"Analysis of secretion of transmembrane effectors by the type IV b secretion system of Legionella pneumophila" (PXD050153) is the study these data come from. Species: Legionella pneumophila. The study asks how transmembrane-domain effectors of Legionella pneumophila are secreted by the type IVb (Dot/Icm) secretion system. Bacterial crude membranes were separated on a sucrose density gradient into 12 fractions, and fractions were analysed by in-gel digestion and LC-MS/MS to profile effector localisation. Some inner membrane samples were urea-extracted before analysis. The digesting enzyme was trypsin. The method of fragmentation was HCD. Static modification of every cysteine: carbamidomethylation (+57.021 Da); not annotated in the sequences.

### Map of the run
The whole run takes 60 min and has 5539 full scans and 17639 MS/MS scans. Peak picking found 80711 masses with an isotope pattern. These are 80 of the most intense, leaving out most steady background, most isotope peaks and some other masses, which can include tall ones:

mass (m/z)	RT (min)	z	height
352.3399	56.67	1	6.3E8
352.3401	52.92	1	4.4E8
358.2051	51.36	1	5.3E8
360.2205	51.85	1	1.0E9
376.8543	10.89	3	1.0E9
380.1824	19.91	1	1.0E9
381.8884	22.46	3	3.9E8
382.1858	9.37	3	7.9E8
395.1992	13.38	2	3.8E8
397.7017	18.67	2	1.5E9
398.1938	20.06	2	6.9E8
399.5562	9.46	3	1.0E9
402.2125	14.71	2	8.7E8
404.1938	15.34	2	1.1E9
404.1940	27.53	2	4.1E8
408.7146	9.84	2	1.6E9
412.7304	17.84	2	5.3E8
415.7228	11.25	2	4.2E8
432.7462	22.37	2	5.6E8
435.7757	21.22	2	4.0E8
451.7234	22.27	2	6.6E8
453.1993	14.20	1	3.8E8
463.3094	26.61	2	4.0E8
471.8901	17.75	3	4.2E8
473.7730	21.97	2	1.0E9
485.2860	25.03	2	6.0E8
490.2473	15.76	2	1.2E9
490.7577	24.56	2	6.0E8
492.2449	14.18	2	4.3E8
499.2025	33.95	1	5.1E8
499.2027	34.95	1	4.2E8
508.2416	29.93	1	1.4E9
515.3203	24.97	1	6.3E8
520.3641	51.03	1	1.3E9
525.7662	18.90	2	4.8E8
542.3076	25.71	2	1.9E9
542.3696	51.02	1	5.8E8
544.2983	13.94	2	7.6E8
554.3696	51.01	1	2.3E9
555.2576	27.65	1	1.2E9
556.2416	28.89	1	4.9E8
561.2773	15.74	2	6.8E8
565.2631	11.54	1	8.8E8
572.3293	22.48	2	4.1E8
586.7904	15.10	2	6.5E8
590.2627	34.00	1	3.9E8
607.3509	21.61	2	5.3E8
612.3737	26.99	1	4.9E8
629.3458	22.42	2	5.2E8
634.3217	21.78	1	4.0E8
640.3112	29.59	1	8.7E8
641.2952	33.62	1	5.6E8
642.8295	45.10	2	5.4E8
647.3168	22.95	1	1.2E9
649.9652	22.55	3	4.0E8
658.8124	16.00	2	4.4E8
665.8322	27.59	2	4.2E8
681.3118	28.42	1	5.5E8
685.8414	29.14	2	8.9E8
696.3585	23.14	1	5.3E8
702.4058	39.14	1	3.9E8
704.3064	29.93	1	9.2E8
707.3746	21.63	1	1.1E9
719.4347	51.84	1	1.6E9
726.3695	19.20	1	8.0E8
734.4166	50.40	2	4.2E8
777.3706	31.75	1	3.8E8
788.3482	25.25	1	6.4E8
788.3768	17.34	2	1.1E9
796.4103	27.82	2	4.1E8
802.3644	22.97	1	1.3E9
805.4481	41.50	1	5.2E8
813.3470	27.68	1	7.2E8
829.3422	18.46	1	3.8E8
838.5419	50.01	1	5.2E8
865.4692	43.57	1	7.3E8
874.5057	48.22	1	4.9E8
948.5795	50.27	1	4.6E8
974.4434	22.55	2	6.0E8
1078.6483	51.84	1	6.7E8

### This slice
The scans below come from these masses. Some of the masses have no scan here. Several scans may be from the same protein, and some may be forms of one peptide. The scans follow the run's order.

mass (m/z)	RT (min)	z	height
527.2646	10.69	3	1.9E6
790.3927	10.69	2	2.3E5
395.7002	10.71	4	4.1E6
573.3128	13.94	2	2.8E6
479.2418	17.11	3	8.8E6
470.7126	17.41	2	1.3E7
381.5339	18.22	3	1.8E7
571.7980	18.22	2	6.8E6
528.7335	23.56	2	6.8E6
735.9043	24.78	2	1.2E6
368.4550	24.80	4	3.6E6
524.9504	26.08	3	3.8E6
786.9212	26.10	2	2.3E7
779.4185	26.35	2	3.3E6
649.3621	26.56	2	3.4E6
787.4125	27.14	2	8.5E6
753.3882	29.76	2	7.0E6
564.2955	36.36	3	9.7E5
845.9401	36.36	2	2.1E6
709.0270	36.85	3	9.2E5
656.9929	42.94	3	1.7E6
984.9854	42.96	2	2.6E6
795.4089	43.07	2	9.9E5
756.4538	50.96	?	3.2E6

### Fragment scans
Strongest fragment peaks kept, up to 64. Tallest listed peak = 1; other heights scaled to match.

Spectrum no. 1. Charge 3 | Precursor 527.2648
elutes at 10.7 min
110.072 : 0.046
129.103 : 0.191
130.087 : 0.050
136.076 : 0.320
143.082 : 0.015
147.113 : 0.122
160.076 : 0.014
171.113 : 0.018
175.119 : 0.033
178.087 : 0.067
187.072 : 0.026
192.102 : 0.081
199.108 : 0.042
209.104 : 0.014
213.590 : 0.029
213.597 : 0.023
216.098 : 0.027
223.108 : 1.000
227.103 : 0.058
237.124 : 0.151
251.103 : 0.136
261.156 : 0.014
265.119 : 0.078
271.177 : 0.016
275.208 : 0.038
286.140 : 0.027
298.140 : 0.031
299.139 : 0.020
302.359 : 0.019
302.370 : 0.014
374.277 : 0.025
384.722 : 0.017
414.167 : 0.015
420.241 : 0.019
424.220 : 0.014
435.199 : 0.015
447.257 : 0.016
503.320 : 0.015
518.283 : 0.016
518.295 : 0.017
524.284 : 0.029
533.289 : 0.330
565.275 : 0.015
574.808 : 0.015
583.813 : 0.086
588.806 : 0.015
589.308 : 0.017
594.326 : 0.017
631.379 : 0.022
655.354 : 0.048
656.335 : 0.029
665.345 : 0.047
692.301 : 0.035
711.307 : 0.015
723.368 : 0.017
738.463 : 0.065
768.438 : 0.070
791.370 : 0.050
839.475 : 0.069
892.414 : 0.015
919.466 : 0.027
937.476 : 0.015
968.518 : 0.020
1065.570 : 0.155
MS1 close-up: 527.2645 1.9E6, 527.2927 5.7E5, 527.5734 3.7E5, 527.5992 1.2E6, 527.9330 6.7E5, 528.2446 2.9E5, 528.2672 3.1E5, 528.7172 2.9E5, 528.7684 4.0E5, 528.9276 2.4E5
Likeliest peptide: SYYTPEAHQEVKK
Match confidence: secure, 99%
From: Protein tyrosine phosphatase (lpg0815, Q5ZXB7)
Assignments: 223.108 a2+ | 533.289 y9++ | 136.076 immonium Y | 129.103 y1-H2O+ | 1065.570 y9+ | 237.124 internal-YT-CO | 251.103 b2+ | 147.113 y1+ | 583.813 y10++ | 265.119 internal-YT | 768.438 y6+ | 839.475 y7+ | 227.103 internal-PE | 130.087 y1-NH3+ | 665.345 y11++ | 110.072 immonium H | 199.108 internal-TP | 275.208 y2+ | 692.301 internal-PEAHQE | 298.140 internal-PEA | 524.284 y9-H2O++ | 656.335 y11-H2O++ | 374.277 y3+ | 631.379 y5+ | 968.518 y8+ | 420.241 y7++ | 171.113 internal-TP-CO | 384.722 y6++ | 414.167 b3+ | 574.808 y10-H2O++ | 435.199 internal-PEAH | 503.320 y4+ | 209.104 internal-AH

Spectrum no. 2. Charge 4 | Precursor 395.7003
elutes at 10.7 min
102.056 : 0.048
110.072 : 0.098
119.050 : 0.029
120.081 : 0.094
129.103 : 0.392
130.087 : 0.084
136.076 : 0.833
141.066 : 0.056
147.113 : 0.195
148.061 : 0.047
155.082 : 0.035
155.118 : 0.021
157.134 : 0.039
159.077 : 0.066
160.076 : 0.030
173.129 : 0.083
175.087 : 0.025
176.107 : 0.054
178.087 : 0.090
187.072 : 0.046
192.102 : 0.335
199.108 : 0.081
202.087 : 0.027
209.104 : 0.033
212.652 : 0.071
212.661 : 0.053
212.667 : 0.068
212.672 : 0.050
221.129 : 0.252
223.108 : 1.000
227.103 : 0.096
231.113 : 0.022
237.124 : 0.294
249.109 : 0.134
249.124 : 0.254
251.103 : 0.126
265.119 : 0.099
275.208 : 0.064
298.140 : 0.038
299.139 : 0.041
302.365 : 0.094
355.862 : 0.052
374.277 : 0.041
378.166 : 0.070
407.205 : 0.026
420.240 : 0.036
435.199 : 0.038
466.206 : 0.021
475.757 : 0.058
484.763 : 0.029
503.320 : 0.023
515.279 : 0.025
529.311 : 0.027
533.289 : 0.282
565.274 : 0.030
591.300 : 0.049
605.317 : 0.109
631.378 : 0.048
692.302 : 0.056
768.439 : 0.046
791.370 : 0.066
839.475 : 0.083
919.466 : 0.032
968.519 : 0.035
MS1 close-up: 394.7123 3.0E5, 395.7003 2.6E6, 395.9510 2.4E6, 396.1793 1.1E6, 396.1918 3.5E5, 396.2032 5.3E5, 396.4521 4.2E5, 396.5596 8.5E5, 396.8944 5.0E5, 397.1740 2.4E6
Same neutral mass as scan 1, in a different charge state and at about the same time. Shared peaks include scan 1's y3+, y4+, y5+, y6+, y7+, y7++, y8+ and y9++.
Likeliest peptide: SYYTPEAHQEVKK
Match confidence: secure, 99%
From: Protein tyrosine phosphatase (lpg0815, Q5ZXB7)
Assignments: 223.108 a2+ | 136.076 immonium Y | 129.103 y1-H2O+ | 237.124 internal-YT-CO | 533.289 y9++ | 147.113 y1+ | 251.103 b2+ | 265.119 internal-YT | 110.072 immonium H | 227.103 internal-PE | 130.087 y1-NH3+ | 839.475 y7+ | 199.108 internal-TP | 275.208 y2+ | 475.757 y8-H2O++ | 692.302 internal-PEAHQE | 355.862 y9+++ | 631.378 y5+ | 102.056 immonium E | 768.439 y6+ | 374.277 y3+ | 435.199 internal-PEAH | 298.140 internal-PEA | 420.240 y7++ | 968.519 y8+ | 209.104 internal-AH | 484.763 y8++ | 503.320 y4+ | 466.206 b8-H2O++

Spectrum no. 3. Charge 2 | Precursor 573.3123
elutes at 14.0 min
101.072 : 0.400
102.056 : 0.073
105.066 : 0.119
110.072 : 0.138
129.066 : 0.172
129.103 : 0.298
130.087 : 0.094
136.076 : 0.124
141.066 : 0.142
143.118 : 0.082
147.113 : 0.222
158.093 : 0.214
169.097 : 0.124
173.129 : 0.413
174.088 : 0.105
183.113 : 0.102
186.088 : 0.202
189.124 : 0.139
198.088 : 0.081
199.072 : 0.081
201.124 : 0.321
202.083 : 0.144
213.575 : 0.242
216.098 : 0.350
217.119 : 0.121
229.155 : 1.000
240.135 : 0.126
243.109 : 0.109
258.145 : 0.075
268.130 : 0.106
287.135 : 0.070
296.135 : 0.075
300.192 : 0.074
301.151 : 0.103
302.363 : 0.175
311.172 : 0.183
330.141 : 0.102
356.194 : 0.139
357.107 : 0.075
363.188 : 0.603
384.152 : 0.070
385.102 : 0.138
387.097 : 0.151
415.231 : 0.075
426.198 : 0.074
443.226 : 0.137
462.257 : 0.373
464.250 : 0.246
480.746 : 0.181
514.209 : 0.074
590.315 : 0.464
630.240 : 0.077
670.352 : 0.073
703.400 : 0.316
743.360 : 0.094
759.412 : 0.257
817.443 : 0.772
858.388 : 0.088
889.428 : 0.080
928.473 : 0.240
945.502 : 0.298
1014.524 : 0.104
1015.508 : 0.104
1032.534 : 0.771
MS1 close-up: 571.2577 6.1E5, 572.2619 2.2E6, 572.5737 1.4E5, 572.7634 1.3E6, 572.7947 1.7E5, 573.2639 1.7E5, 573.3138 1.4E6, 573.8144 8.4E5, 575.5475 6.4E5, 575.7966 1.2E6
Likeliest peptide: ISQNIQVSEK
Match confidence: secure, 99%
From: M20/M25/M40 family metallo-hydrolase (JBK99_12255, A0AAN5Q2Y2)
Assignments: 817.443 y7+ | 1032.534 y9+ | 363.188 y3+ | 590.315 y5+ | 173.129 a2+ | 101.072 immonium Q | 462.257 y4+ | 216.098 internal-SQ | 201.124 b2+ | 703.400 y6+ | 129.103 y1-H2O+ | 945.502 y8+ | 464.250 y8-H2O++ | 928.473 y8-NH3+ | 147.113 y1+ | 311.172 b3-H2O+ | 356.194 internal-QNI | 443.226 b4+ | 243.109 internal-QN | 1014.524 y9-H2O+ | 1015.508 y9-NH3+ | 330.141 internal-SQN | 183.113 b2-H2O+ | 130.087 y1-NH3+ | 198.088 internal-SQ-H2O | 258.145 y2-H2O+ | 415.231 a4+ | 426.198 b4-NH3+ | 102.056 immonium E

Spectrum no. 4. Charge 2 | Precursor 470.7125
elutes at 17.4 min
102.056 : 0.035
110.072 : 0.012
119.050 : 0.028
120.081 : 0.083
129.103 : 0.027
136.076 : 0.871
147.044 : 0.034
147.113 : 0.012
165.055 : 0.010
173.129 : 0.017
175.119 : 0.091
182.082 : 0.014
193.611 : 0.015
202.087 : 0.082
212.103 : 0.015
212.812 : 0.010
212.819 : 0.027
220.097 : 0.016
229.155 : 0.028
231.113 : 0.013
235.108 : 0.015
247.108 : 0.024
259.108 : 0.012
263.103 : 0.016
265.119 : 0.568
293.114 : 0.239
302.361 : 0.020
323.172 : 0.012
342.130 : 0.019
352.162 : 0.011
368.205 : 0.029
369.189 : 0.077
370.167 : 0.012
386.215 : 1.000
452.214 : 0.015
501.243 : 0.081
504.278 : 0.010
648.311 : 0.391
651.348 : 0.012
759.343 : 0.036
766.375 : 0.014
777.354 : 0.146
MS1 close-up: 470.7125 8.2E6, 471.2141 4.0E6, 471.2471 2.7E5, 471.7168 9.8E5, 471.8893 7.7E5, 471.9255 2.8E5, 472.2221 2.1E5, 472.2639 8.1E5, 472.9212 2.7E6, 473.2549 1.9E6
Likeliest peptide: YEFDPNR
Match confidence: secure, 99%
From: Protein tyrosine phosphatase (lpg0815, Q5ZXB7)
Assignments: 386.215 y3+ | 136.076 immonium Y | 265.119 a2+ | 648.311 y5+ | 293.114 b2+ | 777.354 y6+ | 175.119 y1+ | 120.081 immonium F | 501.243 y4+ | 369.189 y3-NH3+ | 759.343 y6-H2O+ | 102.056 immonium E | 368.205 y3-H2O+ | 263.103 internal-FD | 235.108 internal-FD-CO | 212.103 internal-PN

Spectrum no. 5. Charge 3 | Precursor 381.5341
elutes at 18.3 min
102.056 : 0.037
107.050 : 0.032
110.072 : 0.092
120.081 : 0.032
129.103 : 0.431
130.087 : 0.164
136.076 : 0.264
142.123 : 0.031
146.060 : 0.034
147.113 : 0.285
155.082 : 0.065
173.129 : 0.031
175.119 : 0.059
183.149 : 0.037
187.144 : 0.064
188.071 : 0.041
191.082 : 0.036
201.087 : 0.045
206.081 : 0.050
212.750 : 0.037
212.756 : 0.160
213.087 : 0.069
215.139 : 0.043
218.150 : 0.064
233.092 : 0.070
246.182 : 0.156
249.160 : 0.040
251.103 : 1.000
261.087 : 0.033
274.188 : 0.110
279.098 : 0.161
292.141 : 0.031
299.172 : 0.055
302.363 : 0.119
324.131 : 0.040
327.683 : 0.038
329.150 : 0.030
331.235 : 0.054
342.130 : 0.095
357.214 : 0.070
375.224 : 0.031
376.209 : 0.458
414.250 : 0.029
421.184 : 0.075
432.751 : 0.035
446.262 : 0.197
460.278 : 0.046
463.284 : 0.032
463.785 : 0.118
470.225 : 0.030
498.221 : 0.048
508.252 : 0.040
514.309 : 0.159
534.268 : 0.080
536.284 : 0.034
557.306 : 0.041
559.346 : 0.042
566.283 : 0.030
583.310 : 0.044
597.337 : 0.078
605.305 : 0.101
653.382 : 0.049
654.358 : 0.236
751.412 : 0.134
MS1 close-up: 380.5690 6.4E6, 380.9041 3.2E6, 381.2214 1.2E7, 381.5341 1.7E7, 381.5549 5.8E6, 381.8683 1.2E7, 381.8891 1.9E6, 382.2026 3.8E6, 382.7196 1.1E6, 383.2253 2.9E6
Likeliest peptide: DYLPGHELAK
Match confidence: secure, 99%
From: Protein tyrosine phosphatase (lpg0815, Q5ZXB7)
Assignments: 251.103 a2+ | 376.209 y7++ | 129.103 y1-H2O+ | 147.113 y1+ | 136.076 immonium Y | 654.358 y6+ | 130.087 y1-NH3+ | 279.098 b2+ | 751.412 y7+ | 605.305 internal-PGHELA | 110.072 immonium H | 534.268 internal-PGHEL | 597.337 y5+ | 421.184 internal-PGHE | 155.082 internal-PG | 218.150 y2+ | 299.172 y5++ | 331.235 y3+ | 460.278 y4+ | 324.131 internal-GHE | 327.683 y6++ | 102.056 immonium E | 432.751 y8++ | 261.087 b2-H2O+ | 292.141 internal-PGH

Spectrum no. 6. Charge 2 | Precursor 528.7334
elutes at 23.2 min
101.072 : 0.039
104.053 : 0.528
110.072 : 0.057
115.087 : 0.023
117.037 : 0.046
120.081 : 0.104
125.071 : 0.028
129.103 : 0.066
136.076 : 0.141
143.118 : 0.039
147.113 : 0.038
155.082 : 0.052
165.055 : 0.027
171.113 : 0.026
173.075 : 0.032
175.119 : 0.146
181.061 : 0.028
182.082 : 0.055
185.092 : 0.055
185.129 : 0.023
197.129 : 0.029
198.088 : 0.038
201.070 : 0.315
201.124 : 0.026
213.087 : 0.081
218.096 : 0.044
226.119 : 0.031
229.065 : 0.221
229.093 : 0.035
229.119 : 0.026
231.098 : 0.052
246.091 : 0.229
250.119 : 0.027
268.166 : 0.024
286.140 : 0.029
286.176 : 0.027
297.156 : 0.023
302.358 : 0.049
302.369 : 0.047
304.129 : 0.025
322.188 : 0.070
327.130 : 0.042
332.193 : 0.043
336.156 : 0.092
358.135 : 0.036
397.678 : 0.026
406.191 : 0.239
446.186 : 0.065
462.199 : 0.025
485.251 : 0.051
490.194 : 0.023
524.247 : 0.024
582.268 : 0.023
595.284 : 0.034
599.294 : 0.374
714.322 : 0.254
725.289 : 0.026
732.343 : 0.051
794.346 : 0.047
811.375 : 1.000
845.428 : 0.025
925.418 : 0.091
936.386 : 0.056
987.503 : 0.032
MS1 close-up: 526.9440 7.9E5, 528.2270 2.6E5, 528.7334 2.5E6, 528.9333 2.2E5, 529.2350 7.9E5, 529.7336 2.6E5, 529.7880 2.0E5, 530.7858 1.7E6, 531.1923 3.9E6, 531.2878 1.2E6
Likeliest peptide: MNPDNYFR
Match confidence: secure, 99%
From: Protein tyrosine phosphatase (lpg0815, Q5ZXB7)
Assignments: 811.375 y6+ | 104.053 immonium M | 599.294 y4+ | 714.322 y5+ | 406.191 y6++ | 246.091 b2+ | 229.065 b2-NH3+ | 175.119 y1+ | 136.076 immonium Y | 120.081 immonium F | 925.418 y7+ | 213.087 internal-PD | 322.188 y2+ | 185.092 internal-PD-CO | 485.251 y3+ | 794.346 y6-NH3+ | 218.096 a2+ | 327.130 internal-NPD | 397.678 y6-NH3++ | 582.268 y4-NH3+ | 490.194 internal-PDNY

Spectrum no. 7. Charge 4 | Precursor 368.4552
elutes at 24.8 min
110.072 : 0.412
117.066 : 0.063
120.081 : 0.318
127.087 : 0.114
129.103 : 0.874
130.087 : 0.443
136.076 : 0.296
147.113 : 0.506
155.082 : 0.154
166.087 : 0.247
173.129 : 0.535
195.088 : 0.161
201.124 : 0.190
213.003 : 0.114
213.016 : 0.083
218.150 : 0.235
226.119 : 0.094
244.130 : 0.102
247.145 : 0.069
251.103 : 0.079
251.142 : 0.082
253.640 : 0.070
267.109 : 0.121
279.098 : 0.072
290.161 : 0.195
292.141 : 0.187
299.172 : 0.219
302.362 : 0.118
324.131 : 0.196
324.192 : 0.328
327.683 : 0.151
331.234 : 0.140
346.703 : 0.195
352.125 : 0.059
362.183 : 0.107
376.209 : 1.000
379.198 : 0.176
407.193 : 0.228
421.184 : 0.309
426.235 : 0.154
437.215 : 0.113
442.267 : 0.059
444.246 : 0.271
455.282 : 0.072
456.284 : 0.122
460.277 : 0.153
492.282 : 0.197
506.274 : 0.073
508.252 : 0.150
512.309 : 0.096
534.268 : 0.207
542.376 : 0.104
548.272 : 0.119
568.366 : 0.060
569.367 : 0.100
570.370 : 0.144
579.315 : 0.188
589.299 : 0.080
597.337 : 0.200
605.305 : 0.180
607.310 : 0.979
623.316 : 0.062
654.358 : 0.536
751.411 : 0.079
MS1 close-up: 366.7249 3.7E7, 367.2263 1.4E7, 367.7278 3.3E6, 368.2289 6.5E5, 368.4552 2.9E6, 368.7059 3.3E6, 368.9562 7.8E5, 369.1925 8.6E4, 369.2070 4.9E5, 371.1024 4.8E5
Relative to scan 5, this peptide measures about 328.21 Da heavier. Recurring here: scan 5's y3+, y4+, y5+, y5++, y6+, y6++, y7+ and y7++. Shifted by that mass: scan 5's b2+ to 607.310 (b5+ here).
Likeliest peptide: SLKDYLPGHELAK
Match confidence: secure, 99%
From: Protein tyrosine phosphatase (lpg0815, Q5ZXB7)
Assignments: 376.209 y7++ | 607.310 b5+ | 129.103 y1-H2O+ | 654.358 y6+ | 173.129 a2+ | 147.113 y1+ | 130.087 y1-NH3+ | 110.072 immonium H | 421.184 internal-PGHE | 136.076 immonium Y | 444.246 b4+ | 218.150 y2+ | 407.193 internal-KDY | 299.172 y5++ | 534.268 internal-PGHEL | 597.337 y5+ | 324.131 internal-GHE | 201.124 b2+ | 579.315 a5+ | 292.141 internal-PGH | 605.305 internal-PGHELA | 195.088 internal-GH | 426.235 b4-H2O+ | 155.082 internal-PG | 460.277 y4+ | 327.683 y6++ | 331.234 y3+ | 267.109 internal-HE | 127.087 internal-PG-CO | 437.215 internal-GHEL | 244.130 internal-KD | 251.142 y7+++ | 589.299 b5-H2O+ | 251.103 internal-DY-CO | 751.411 y7+ | 279.098 internal-DY | 442.267 y4-H2O+

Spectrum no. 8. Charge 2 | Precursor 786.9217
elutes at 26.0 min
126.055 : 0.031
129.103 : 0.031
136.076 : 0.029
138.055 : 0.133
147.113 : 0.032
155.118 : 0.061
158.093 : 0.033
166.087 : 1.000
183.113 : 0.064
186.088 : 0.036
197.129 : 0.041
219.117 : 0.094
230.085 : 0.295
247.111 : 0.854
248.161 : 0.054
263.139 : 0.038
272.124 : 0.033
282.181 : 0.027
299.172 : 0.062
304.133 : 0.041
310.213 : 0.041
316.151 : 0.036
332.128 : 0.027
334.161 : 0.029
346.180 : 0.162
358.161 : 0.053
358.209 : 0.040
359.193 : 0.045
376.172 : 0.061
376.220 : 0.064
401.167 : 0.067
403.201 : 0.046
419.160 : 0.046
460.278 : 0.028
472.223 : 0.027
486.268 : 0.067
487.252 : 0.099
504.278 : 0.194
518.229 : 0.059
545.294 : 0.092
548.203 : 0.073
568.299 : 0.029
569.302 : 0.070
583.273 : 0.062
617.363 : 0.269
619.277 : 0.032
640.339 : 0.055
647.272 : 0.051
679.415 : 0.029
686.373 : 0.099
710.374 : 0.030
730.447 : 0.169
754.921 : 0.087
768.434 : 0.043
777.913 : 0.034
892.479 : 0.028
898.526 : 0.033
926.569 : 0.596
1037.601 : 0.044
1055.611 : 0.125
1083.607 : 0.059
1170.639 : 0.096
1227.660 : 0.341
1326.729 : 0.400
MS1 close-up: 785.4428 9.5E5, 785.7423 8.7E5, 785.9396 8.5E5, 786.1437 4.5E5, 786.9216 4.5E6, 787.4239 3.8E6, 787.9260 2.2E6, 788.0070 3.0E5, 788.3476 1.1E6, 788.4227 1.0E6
Likeliest peptide: VM(+15.99)VGDEPVIIQQTK
Match confidence: secure, 99%
From: Protein tyrosine phosphatase (lpg0815, Q5ZXB7)
Assignments: 247.111 b2+ | 926.569 y8+ | 1326.729 y12+ | 1227.660 y11+ | 617.363 y5+ | 504.278 y4+ | 730.447 y6+ | 346.180 b3+ | 1055.611 y9+ | 487.252 y4-NH3+ | 1170.639 y10+ | 219.117 a2+ | 754.921 p-CH4SO++ | 401.167 internal-VGDE | 486.268 y4-H2O+ | 183.113 b2-CH4SO+ | 376.220 y3+ | 583.273 b6-CH4SO+ | 518.229 b5+ | 248.161 y2+ | 647.272 b6+ | 403.201 b4+ | 419.160 internal-M(+15.99)VGD | 359.193 y3-NH3+ | 1037.601 y9-H2O+ | 304.133 internal-M(+15.99)VG | 310.213 internal-PVI | 197.129 internal-PV | 358.209 y3-H2O+ | 777.913 p-H2O++ | 272.124 internal-VGD | 147.113 y1+ | 619.277 a6+ | 129.103 y1-H2O+ | 679.415 internal-PVIIQQ | 892.479 b9-CH4SO+ | 282.181 b3-CH4SO+

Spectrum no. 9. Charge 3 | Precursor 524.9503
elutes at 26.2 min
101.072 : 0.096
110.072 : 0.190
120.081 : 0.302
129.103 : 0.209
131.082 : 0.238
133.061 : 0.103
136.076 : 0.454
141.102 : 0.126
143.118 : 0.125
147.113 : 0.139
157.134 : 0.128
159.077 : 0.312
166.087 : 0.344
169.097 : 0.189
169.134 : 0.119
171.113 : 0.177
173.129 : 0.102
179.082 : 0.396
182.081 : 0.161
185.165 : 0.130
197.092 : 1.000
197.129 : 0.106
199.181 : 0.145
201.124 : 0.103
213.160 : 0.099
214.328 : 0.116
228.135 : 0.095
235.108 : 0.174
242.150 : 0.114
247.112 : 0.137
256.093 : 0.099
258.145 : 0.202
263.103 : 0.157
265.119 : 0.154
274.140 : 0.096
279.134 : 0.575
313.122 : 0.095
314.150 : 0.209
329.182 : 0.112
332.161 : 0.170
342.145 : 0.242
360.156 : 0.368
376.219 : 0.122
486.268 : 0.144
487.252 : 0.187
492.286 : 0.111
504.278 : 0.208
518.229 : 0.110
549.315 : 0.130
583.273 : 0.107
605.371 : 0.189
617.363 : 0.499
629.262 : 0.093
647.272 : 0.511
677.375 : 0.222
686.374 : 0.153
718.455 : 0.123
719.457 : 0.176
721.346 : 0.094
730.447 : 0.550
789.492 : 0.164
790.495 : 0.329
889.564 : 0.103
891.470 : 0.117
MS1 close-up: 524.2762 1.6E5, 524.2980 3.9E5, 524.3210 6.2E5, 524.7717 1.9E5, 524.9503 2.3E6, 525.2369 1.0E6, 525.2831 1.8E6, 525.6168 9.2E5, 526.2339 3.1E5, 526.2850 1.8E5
Same neutral mass as scan 8, in a different charge state and at about the same time. Shared peaks include that scan's b2+, b5+, b6+, y1+, y3+, y4+, y5+ and y6+.
Likeliest peptide: VM(+15.99)VGDEPVIIQQTK
Match confidence: secure, 99%
From: Protein tyrosine phosphatase (lpg0815, Q5ZXB7)
Assignments: 730.447 y6+ | 647.272 b6+ | 617.363 y5+ | 129.103 y1-H2O+ | 504.278 y4+ | 487.252 y4-NH3+ | 486.268 y4-H2O+ | 147.113 y1+ | 247.112 b2+ | 376.219 y3+ | 518.229 b5+ | 583.273 b6-CH4SO+ | 101.072 immonium Q | 629.262 b6-H2O+

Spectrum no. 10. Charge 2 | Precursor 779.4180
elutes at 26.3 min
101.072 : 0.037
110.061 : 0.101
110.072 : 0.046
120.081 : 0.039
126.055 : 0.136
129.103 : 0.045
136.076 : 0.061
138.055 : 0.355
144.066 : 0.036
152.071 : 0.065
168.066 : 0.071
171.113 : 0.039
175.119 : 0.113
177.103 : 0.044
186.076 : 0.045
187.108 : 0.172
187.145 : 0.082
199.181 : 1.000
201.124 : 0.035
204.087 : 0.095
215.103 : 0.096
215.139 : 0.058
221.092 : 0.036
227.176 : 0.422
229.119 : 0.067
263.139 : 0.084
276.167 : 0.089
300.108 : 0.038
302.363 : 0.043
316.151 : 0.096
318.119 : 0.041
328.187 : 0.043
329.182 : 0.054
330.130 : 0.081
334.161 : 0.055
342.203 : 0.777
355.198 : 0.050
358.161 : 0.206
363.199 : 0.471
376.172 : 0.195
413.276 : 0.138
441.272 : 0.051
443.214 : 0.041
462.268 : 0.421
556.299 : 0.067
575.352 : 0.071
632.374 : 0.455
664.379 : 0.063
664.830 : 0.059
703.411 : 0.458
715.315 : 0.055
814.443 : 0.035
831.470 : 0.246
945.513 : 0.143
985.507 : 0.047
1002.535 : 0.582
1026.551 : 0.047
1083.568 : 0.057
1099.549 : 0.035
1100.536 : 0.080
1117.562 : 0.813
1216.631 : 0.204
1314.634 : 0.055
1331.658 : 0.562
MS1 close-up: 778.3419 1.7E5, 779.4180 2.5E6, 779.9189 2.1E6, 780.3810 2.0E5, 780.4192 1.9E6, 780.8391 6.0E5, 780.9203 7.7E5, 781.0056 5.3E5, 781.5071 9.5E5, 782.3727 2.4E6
Likeliest peptide: LIDVDGNQAGIVSTR
Match confidence: secure, 99%
From: Translation initiation factor IF-3 (infC, Q5X1H4)
Assignments: 199.181 a2+ | 1117.562 y11+ | 342.203 b3+ | 1002.535 y10+ | 1331.658 y13+ | 363.199 y3+ | 703.411 y7+ | 632.374 y6+ | 227.176 b2+ | 462.268 y4+ | 831.470 y8+ | 1216.631 y12+ | 187.108 internal-VS | 945.513 y9+ | 413.276 a4+ | 175.119 y1+ | 215.103 internal-DV | 276.167 y2+ | 330.130 internal-DVD | 1100.536 y11-NH3+ | 575.352 y5+ | 556.299 b5+ | 229.119 internal-ID | 1314.634 y13-NH3+ | 441.272 b4+ | 985.507 y10-NH3+ | 328.187 internal-IDV | 443.214 internal-IDVD | 171.113 internal-GI | 101.072 immonium Q | 814.443 y8-NH3+ | 1099.549 y11-H2O+ | 201.124 internal-ID-CO

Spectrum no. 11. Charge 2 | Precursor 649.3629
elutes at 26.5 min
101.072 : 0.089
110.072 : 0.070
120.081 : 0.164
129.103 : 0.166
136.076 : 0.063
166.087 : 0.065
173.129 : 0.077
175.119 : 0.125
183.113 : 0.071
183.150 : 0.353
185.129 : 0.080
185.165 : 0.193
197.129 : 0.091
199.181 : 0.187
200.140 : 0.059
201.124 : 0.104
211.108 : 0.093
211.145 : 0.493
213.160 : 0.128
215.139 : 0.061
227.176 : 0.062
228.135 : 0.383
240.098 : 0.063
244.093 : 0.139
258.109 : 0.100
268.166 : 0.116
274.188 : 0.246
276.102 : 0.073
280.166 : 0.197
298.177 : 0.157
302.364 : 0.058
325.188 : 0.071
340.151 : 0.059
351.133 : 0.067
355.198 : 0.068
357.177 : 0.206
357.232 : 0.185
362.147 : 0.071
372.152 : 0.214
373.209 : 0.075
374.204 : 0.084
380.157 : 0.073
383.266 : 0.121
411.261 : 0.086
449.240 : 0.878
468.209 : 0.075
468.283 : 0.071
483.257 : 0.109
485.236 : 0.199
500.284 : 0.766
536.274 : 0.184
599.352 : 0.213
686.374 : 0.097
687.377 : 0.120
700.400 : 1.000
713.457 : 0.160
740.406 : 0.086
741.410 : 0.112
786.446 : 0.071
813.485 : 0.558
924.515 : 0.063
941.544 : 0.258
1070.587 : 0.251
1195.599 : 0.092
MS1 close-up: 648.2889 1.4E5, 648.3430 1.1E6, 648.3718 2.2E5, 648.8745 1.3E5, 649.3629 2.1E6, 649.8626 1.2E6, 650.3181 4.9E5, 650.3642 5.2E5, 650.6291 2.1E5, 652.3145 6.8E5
Likeliest peptide: INEQITVPEVR
Match confidence: secure, 99%
From: Translation initiation factor IF-3 (infC, Q5X1H4)
Assignments: 700.400 y6+ | 500.284 y4+ | 813.485 y7+ | 228.135 b2+ | 941.544 y8+ | 1070.587 y9+ | 274.188 y2+ | 372.152 internal-NEQ | 599.352 y5+ | 357.177 b3+ | 485.236 b4+ | 280.166 internal-TVP-H2O | 298.177 internal-TVP | 244.093 internal-NE | 175.119 y1+ | 483.257 y4-NH3+ | 201.124 internal-TV | 258.109 internal-EQ | 211.108 b2-NH3+ | 197.129 internal-VP | 101.072 immonium Q | 411.261 internal-ITVP | 173.129 internal-TV-CO | 468.209 b4-NH3+ | 183.113 internal-TV-H2O | 924.515 y8-NH3+ | 240.098 internal-EQ-H2O | 215.139 internal-IT | 200.140 a2+ | 340.151 b3-NH3+

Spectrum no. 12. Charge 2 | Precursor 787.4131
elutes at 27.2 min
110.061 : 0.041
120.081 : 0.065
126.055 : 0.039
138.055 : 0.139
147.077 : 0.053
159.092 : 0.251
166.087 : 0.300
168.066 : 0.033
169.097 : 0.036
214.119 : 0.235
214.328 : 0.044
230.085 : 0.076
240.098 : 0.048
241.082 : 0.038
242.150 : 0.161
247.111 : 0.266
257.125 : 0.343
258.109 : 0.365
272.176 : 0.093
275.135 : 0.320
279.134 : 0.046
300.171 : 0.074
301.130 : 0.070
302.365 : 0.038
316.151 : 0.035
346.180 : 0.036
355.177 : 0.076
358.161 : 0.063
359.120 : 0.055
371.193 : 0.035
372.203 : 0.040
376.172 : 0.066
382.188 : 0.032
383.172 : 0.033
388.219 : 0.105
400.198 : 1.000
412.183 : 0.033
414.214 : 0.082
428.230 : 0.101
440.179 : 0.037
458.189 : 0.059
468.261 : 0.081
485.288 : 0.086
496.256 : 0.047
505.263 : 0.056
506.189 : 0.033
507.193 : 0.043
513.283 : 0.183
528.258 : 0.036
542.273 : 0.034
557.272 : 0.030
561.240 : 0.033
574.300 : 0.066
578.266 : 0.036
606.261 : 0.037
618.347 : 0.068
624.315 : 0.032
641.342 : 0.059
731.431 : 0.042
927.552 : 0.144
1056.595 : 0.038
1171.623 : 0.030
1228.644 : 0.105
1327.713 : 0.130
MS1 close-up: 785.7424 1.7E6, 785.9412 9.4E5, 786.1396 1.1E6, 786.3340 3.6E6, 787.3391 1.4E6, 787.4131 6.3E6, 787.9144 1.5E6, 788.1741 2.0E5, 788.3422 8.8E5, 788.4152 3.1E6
Compared with scan 9, this peptide measures about 0.98 Da heavier. Recurring here: that scan's b2+. Shifted by that mass: that scan's y4+ to 505.263, y5+ to 618.347, y6+ to 731.431.
Likeliest peptide: VM(+15.99)VGDEPVIIQ(+0.98)QTK
Match confidence: uncertain, 55%
Lower-ranked matches: VM(+15.99)VGDEPVIIQQ(+0.98)TK - outside chance, 30%
The fragments leave the site open.
From: Protein tyrosine phosphatase (lpg0815, Q5ZXB7)
Assignments, assuming the first: 247.111 b2+ | 927.552 y8+ | 1327.713 y12+ | 1228.644 y11+ | 618.347 y5+ | 505.263 y4+ | 731.431 y6+ | 1056.595 y9+ | 346.180 b3+ | 1171.623 y10+

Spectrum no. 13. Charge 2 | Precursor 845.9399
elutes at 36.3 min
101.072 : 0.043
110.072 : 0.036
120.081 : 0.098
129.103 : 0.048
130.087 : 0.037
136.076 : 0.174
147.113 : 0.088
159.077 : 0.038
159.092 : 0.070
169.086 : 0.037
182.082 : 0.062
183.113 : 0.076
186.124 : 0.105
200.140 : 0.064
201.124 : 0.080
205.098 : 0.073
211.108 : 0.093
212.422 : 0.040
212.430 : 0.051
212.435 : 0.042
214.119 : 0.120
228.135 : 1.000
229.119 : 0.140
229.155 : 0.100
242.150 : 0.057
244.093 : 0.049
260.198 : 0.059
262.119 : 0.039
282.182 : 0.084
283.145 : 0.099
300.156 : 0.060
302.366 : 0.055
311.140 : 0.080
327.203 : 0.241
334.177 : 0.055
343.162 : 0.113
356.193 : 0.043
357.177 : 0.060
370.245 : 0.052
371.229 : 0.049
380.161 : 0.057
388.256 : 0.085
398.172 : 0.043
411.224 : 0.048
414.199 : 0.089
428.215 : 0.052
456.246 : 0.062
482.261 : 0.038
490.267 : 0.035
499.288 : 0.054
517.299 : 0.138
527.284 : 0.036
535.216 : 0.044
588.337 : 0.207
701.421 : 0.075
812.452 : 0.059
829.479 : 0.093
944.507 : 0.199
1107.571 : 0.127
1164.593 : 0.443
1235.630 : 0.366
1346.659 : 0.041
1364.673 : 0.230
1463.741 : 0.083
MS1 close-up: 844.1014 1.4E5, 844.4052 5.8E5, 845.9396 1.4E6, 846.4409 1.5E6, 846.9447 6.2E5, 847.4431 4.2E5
Likeliest peptide: INVEAGYDQLAEQIK
Match confidence: secure, 99%
From: Protein tyrosine phosphatase (lpg0815, Q5ZXB7)
Assignments: 228.135 b2+ | 1164.593 y10+ | 1235.630 y11+ | 327.203 b3+ | 1364.673 y12+ | 588.337 y5+ | 944.507 y8+ | 136.076 immonium Y | 229.119 internal-VE | 517.299 y4+ | 1107.571 y9+ | 214.119 internal-NV | 343.162 internal-NVE | 186.124 internal-NV-CO | 211.108 b2-NH3+ | 829.479 y7+ | 414.199 internal-NVEA | 147.113 y1+ | 388.256 y3+ | 1463.741 y13+ | 201.124 internal-VE-CO | 701.421 y6+ | 200.140 a2+ | 456.246 b4+ | 300.156 internal-VEA | 357.177 internal-DQL | 260.198 y2+ | 812.452 y7-NH3+ | 242.150 internal-QL | 499.288 y4-H2O+ | 370.245 y3-H2O+ | 428.215 internal-DQLA | 371.229 y3-NH3+ | 244.093 internal-DQ | 129.103 y1-H2O+ | 101.072 immonium Q | 1346.659 y12-H2O+ | 130.087 y1-NH3+ | 527.284 b5+

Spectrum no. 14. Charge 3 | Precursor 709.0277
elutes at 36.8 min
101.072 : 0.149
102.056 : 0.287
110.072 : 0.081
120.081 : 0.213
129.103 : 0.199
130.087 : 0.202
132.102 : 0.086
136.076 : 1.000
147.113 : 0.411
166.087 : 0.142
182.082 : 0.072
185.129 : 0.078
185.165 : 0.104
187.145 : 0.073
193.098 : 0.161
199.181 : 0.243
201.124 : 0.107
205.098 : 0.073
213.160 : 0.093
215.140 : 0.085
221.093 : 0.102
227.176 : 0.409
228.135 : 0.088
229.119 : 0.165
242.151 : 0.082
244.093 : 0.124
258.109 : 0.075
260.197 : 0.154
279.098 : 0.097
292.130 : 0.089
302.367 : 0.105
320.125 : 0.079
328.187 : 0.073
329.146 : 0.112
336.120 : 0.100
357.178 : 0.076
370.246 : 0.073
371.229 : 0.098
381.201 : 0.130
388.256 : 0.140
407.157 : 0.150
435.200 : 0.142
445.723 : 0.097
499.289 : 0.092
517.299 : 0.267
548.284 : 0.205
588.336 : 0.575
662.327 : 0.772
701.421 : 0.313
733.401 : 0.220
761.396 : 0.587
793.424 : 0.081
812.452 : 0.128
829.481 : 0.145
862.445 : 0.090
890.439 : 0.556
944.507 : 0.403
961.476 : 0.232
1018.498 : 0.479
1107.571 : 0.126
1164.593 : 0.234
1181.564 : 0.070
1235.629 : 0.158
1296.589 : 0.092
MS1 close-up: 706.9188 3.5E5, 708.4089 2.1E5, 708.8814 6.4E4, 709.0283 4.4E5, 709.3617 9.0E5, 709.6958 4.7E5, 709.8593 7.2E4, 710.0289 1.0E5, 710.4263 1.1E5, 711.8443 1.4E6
Against scan 13, this peptide measures about 434.20 Da heavier. Recurring here: that scan's y4+, y5+, y6+, y7+, y8+, y9+, y10+ and y11+. Moved by the same mass: that scan's b2+ to 662.327 (b5+ here), b3+ to 761.396 (b6+ here), b4+ to 890.439 (b7+ here), b5+ to 961.476 (b8+ here).
Likeliest peptide: RDYINVEAGYDQLAEQIK
Match confidence: secure, 99%
From: Protein tyrosine phosphatase (lpg0815, Q5ZXB7)
Assignments: 136.076 immonium Y | 662.327 b5+ | 761.396 b6+ | 588.336 y5+ | 890.439 b7+ | 1018.498 b9+ | 147.113 y1+ | 944.507 y8+ | 701.421 y6+ | 102.056 immonium E | 517.299 y4+ | 1164.593 y10+ | 961.476 b8+ | 733.401 a6+ | 548.284 b4+ | 130.087 y1-NH3+ | 129.103 y1-H2O+ | 229.119 internal-VE | 193.098 internal-GY-CO | 1235.629 y11+ | 260.197 y2+ | 407.157 internal-YDQ | 101.072 immonium Q | 829.481 y7+ | 435.200 b3+ | 388.256 y3+ | 381.201 b6++ | 812.452 y7-NH3+ | 1107.571 y9+ | 244.093 internal-DQ | 329.146 internal-AEQ | 201.124 internal-VE-CO | 221.093 internal-GY | 336.120 internal-GYD | 371.229 y3-NH3+ | 445.723 b7++ | 279.098 internal-DY | 499.289 y4-H2O+ | 1296.589 b11+ | 862.445 a7+ | 292.130 internal-AGY | 228.135 internal-IN | 242.151 internal-QL | 185.129 internal-LA | 357.178 internal-DQL | 258.109 internal-EQ | 370.246 y3-H2O+ | 1181.564 b10+

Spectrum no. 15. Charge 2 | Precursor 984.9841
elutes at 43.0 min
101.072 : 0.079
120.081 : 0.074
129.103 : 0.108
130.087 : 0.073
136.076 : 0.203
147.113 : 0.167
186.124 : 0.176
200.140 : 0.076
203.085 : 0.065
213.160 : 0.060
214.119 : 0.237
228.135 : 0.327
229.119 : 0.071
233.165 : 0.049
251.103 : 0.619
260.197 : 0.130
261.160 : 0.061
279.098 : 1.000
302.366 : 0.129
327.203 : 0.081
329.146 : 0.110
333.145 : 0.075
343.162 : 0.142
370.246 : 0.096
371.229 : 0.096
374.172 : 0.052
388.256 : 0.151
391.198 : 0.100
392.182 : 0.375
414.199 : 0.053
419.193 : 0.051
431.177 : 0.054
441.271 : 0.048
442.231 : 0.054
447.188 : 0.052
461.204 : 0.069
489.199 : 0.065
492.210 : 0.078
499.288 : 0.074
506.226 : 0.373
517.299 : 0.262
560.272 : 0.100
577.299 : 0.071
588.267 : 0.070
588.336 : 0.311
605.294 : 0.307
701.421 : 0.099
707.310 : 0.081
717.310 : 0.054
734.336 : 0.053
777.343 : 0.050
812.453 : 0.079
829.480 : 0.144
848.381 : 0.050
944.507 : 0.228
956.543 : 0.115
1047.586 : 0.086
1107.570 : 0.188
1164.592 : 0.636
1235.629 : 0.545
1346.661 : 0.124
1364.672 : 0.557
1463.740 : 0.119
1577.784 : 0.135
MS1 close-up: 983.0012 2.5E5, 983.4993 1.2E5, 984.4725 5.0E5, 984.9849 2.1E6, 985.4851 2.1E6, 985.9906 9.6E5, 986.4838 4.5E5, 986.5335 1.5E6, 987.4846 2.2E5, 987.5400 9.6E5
Compared with scan 14, the neutral mass is about 156.11 Da lighter. Shared peaks include that scan's y4+, y5+, y6+, y7+, y8+, y9+, y10+ and y11+. Shifted by that mass: that scan's b3+ to 279.098 (b2+ here), b4+ to 392.182 (b3+ here), b5+ to 506.226 (b4+ here), b6+ to 605.294 (b5+ here), b7+ to 734.336 (b6+ here).
Likeliest peptide: DYINVEAGYDQLAEQIK
Match confidence: secure, 99%
From: Protein tyrosine phosphatase (lpg0815, Q5ZXB7)
Assignments: 279.098 b2+ | 1164.592 y10+ | 251.103 a2+ | 1364.672 y12+ | 1235.629 y11+ | 392.182 b3+ | 506.226 b4+ | 228.135 internal-IN | 588.336 y5+ | 605.294 b5+ | 517.299 y4+ | 214.119 internal-NV | 944.507 y8+ | 136.076 immonium Y | 1107.570 y9+ | 186.124 internal-NV-CO | 147.113 y1+ | 388.256 y3+ | 829.480 y7+ | 343.162 internal-NVE | 1577.784 y14+ | 260.197 y2+ | 1346.661 y12-H2O+ | 1463.740 y13+ | 329.146 internal-AEQ | 129.103 y1-H2O+ | 391.198 internal-YIN | 701.421 y6+ | 371.229 y3-NH3+ | 370.246 y3-H2O+ | 327.203 internal-INV | 812.453 y7-NH3+ | 101.072 immonium Q | 200.140 internal-IN-CO | 499.288 y4-H2O+ | 130.087 y1-NH3+ | 577.299 a5+ | 229.119 internal-VE | 588.267 b5-NH3+ | 489.199 b4-NH3+ | 717.310 b6-NH3+ | 442.231 internal-QLAE | 414.199 internal-NVEA | 734.336 b6+ | 374.172 b3-H2O+

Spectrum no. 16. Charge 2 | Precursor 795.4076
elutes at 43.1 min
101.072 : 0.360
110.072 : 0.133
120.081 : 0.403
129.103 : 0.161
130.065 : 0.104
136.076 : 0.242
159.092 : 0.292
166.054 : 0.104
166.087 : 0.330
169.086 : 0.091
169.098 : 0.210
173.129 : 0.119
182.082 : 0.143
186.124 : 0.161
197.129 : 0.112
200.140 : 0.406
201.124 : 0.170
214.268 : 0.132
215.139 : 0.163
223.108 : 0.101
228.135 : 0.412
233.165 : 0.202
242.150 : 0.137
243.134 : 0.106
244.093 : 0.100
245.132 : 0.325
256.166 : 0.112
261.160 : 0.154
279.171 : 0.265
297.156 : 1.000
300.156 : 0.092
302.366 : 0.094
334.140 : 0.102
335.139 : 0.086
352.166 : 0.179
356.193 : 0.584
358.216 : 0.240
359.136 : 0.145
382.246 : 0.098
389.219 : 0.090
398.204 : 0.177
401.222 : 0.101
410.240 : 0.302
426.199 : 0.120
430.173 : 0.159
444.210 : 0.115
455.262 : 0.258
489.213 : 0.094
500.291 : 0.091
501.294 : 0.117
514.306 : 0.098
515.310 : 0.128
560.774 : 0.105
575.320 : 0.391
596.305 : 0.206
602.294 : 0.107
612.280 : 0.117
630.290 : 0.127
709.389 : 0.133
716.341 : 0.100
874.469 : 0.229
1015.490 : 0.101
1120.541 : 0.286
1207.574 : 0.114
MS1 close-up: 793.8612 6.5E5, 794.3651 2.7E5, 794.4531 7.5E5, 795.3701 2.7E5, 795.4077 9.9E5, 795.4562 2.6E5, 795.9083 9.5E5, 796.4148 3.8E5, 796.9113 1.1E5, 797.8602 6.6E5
Likeliest peptide: unidentified

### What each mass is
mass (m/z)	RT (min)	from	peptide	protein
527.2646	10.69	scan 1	SYYTPEAHQEVKK	Protein tyrosine phosphatase (Q5ZXB7)
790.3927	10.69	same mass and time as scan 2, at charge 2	SYYTPEAHQEVKK	Protein tyrosine phosphatase (Q5ZXB7)
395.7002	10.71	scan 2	SYYTPEAHQEVKK	Protein tyrosine phosphatase (Q5ZXB7)
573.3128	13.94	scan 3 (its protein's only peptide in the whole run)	ISQNIQVSEK	M20/M25/M40 family metallo-hydrolase (A0AAN5Q2Y2) (rests on one peptide)
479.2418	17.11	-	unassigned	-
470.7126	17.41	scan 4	YEFDPNR	Protein tyrosine phosphatase (Q5ZXB7)
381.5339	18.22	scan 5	DYLPGHELAK	Protein tyrosine phosphatase (Q5ZXB7)
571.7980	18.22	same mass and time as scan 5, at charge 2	DYLPGHELAK	Protein tyrosine phosphatase (Q5ZXB7)
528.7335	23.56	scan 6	MNPDNYFR	Protein tyrosine phosphatase (Q5ZXB7)
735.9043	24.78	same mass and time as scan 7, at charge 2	SLKDYLPGHELAK	Protein tyrosine phosphatase (Q5ZXB7)
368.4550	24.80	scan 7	SLKDYLPGHELAK	Protein tyrosine phosphatase (Q5ZXB7)
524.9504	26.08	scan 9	VM(+15.99)VGDEPVIIQQTK	Protein tyrosine phosphatase (Q5ZXB7)
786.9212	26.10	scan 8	VM(+15.99)VGDEPVIIQQTK	Protein tyrosine phosphatase (Q5ZXB7)
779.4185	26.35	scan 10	LIDVDGNQAGIVSTR	infC
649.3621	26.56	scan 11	INEQITVPEVR	infC
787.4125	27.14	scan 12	VM(+15.99)VGDEPVIIQ(+0.98)QTK (site uncertain)	Protein tyrosine phosphatase (Q5ZXB7)
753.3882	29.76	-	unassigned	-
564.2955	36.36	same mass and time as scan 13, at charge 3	INVEAGYDQLAEQIK	Protein tyrosine phosphatase (Q5ZXB7)
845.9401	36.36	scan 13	INVEAGYDQLAEQIK	Protein tyrosine phosphatase (Q5ZXB7)
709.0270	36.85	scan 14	RDYINVEAGYDQLAEQIK	Protein tyrosine phosphatase (Q5ZXB7)
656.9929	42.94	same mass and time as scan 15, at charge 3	DYINVEAGYDQLAEQIK	Protein tyrosine phosphatase (Q5ZXB7)
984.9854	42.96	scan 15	DYINVEAGYDQLAEQIK	Protein tyrosine phosphatase (Q5ZXB7)
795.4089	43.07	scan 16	unassigned	-
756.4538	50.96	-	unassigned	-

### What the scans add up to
- Scans 1, 2, 4, 5, 6, 7, 8, 9, 12, 13, 14 and 15: 9 peptides of Protein tyrosine phosphatase (lpg0815, Q5ZXB7). These scans cover residues 22-35, 86-92, 107-119, 143-155, 162-169 and 210-227 of its 232 residues.
- Scans 10 and 11: 2 peptides of Translation initiation factor IF-3 (infC, Q5X1H4). These scans cover residues 14-39 of its 178 residues.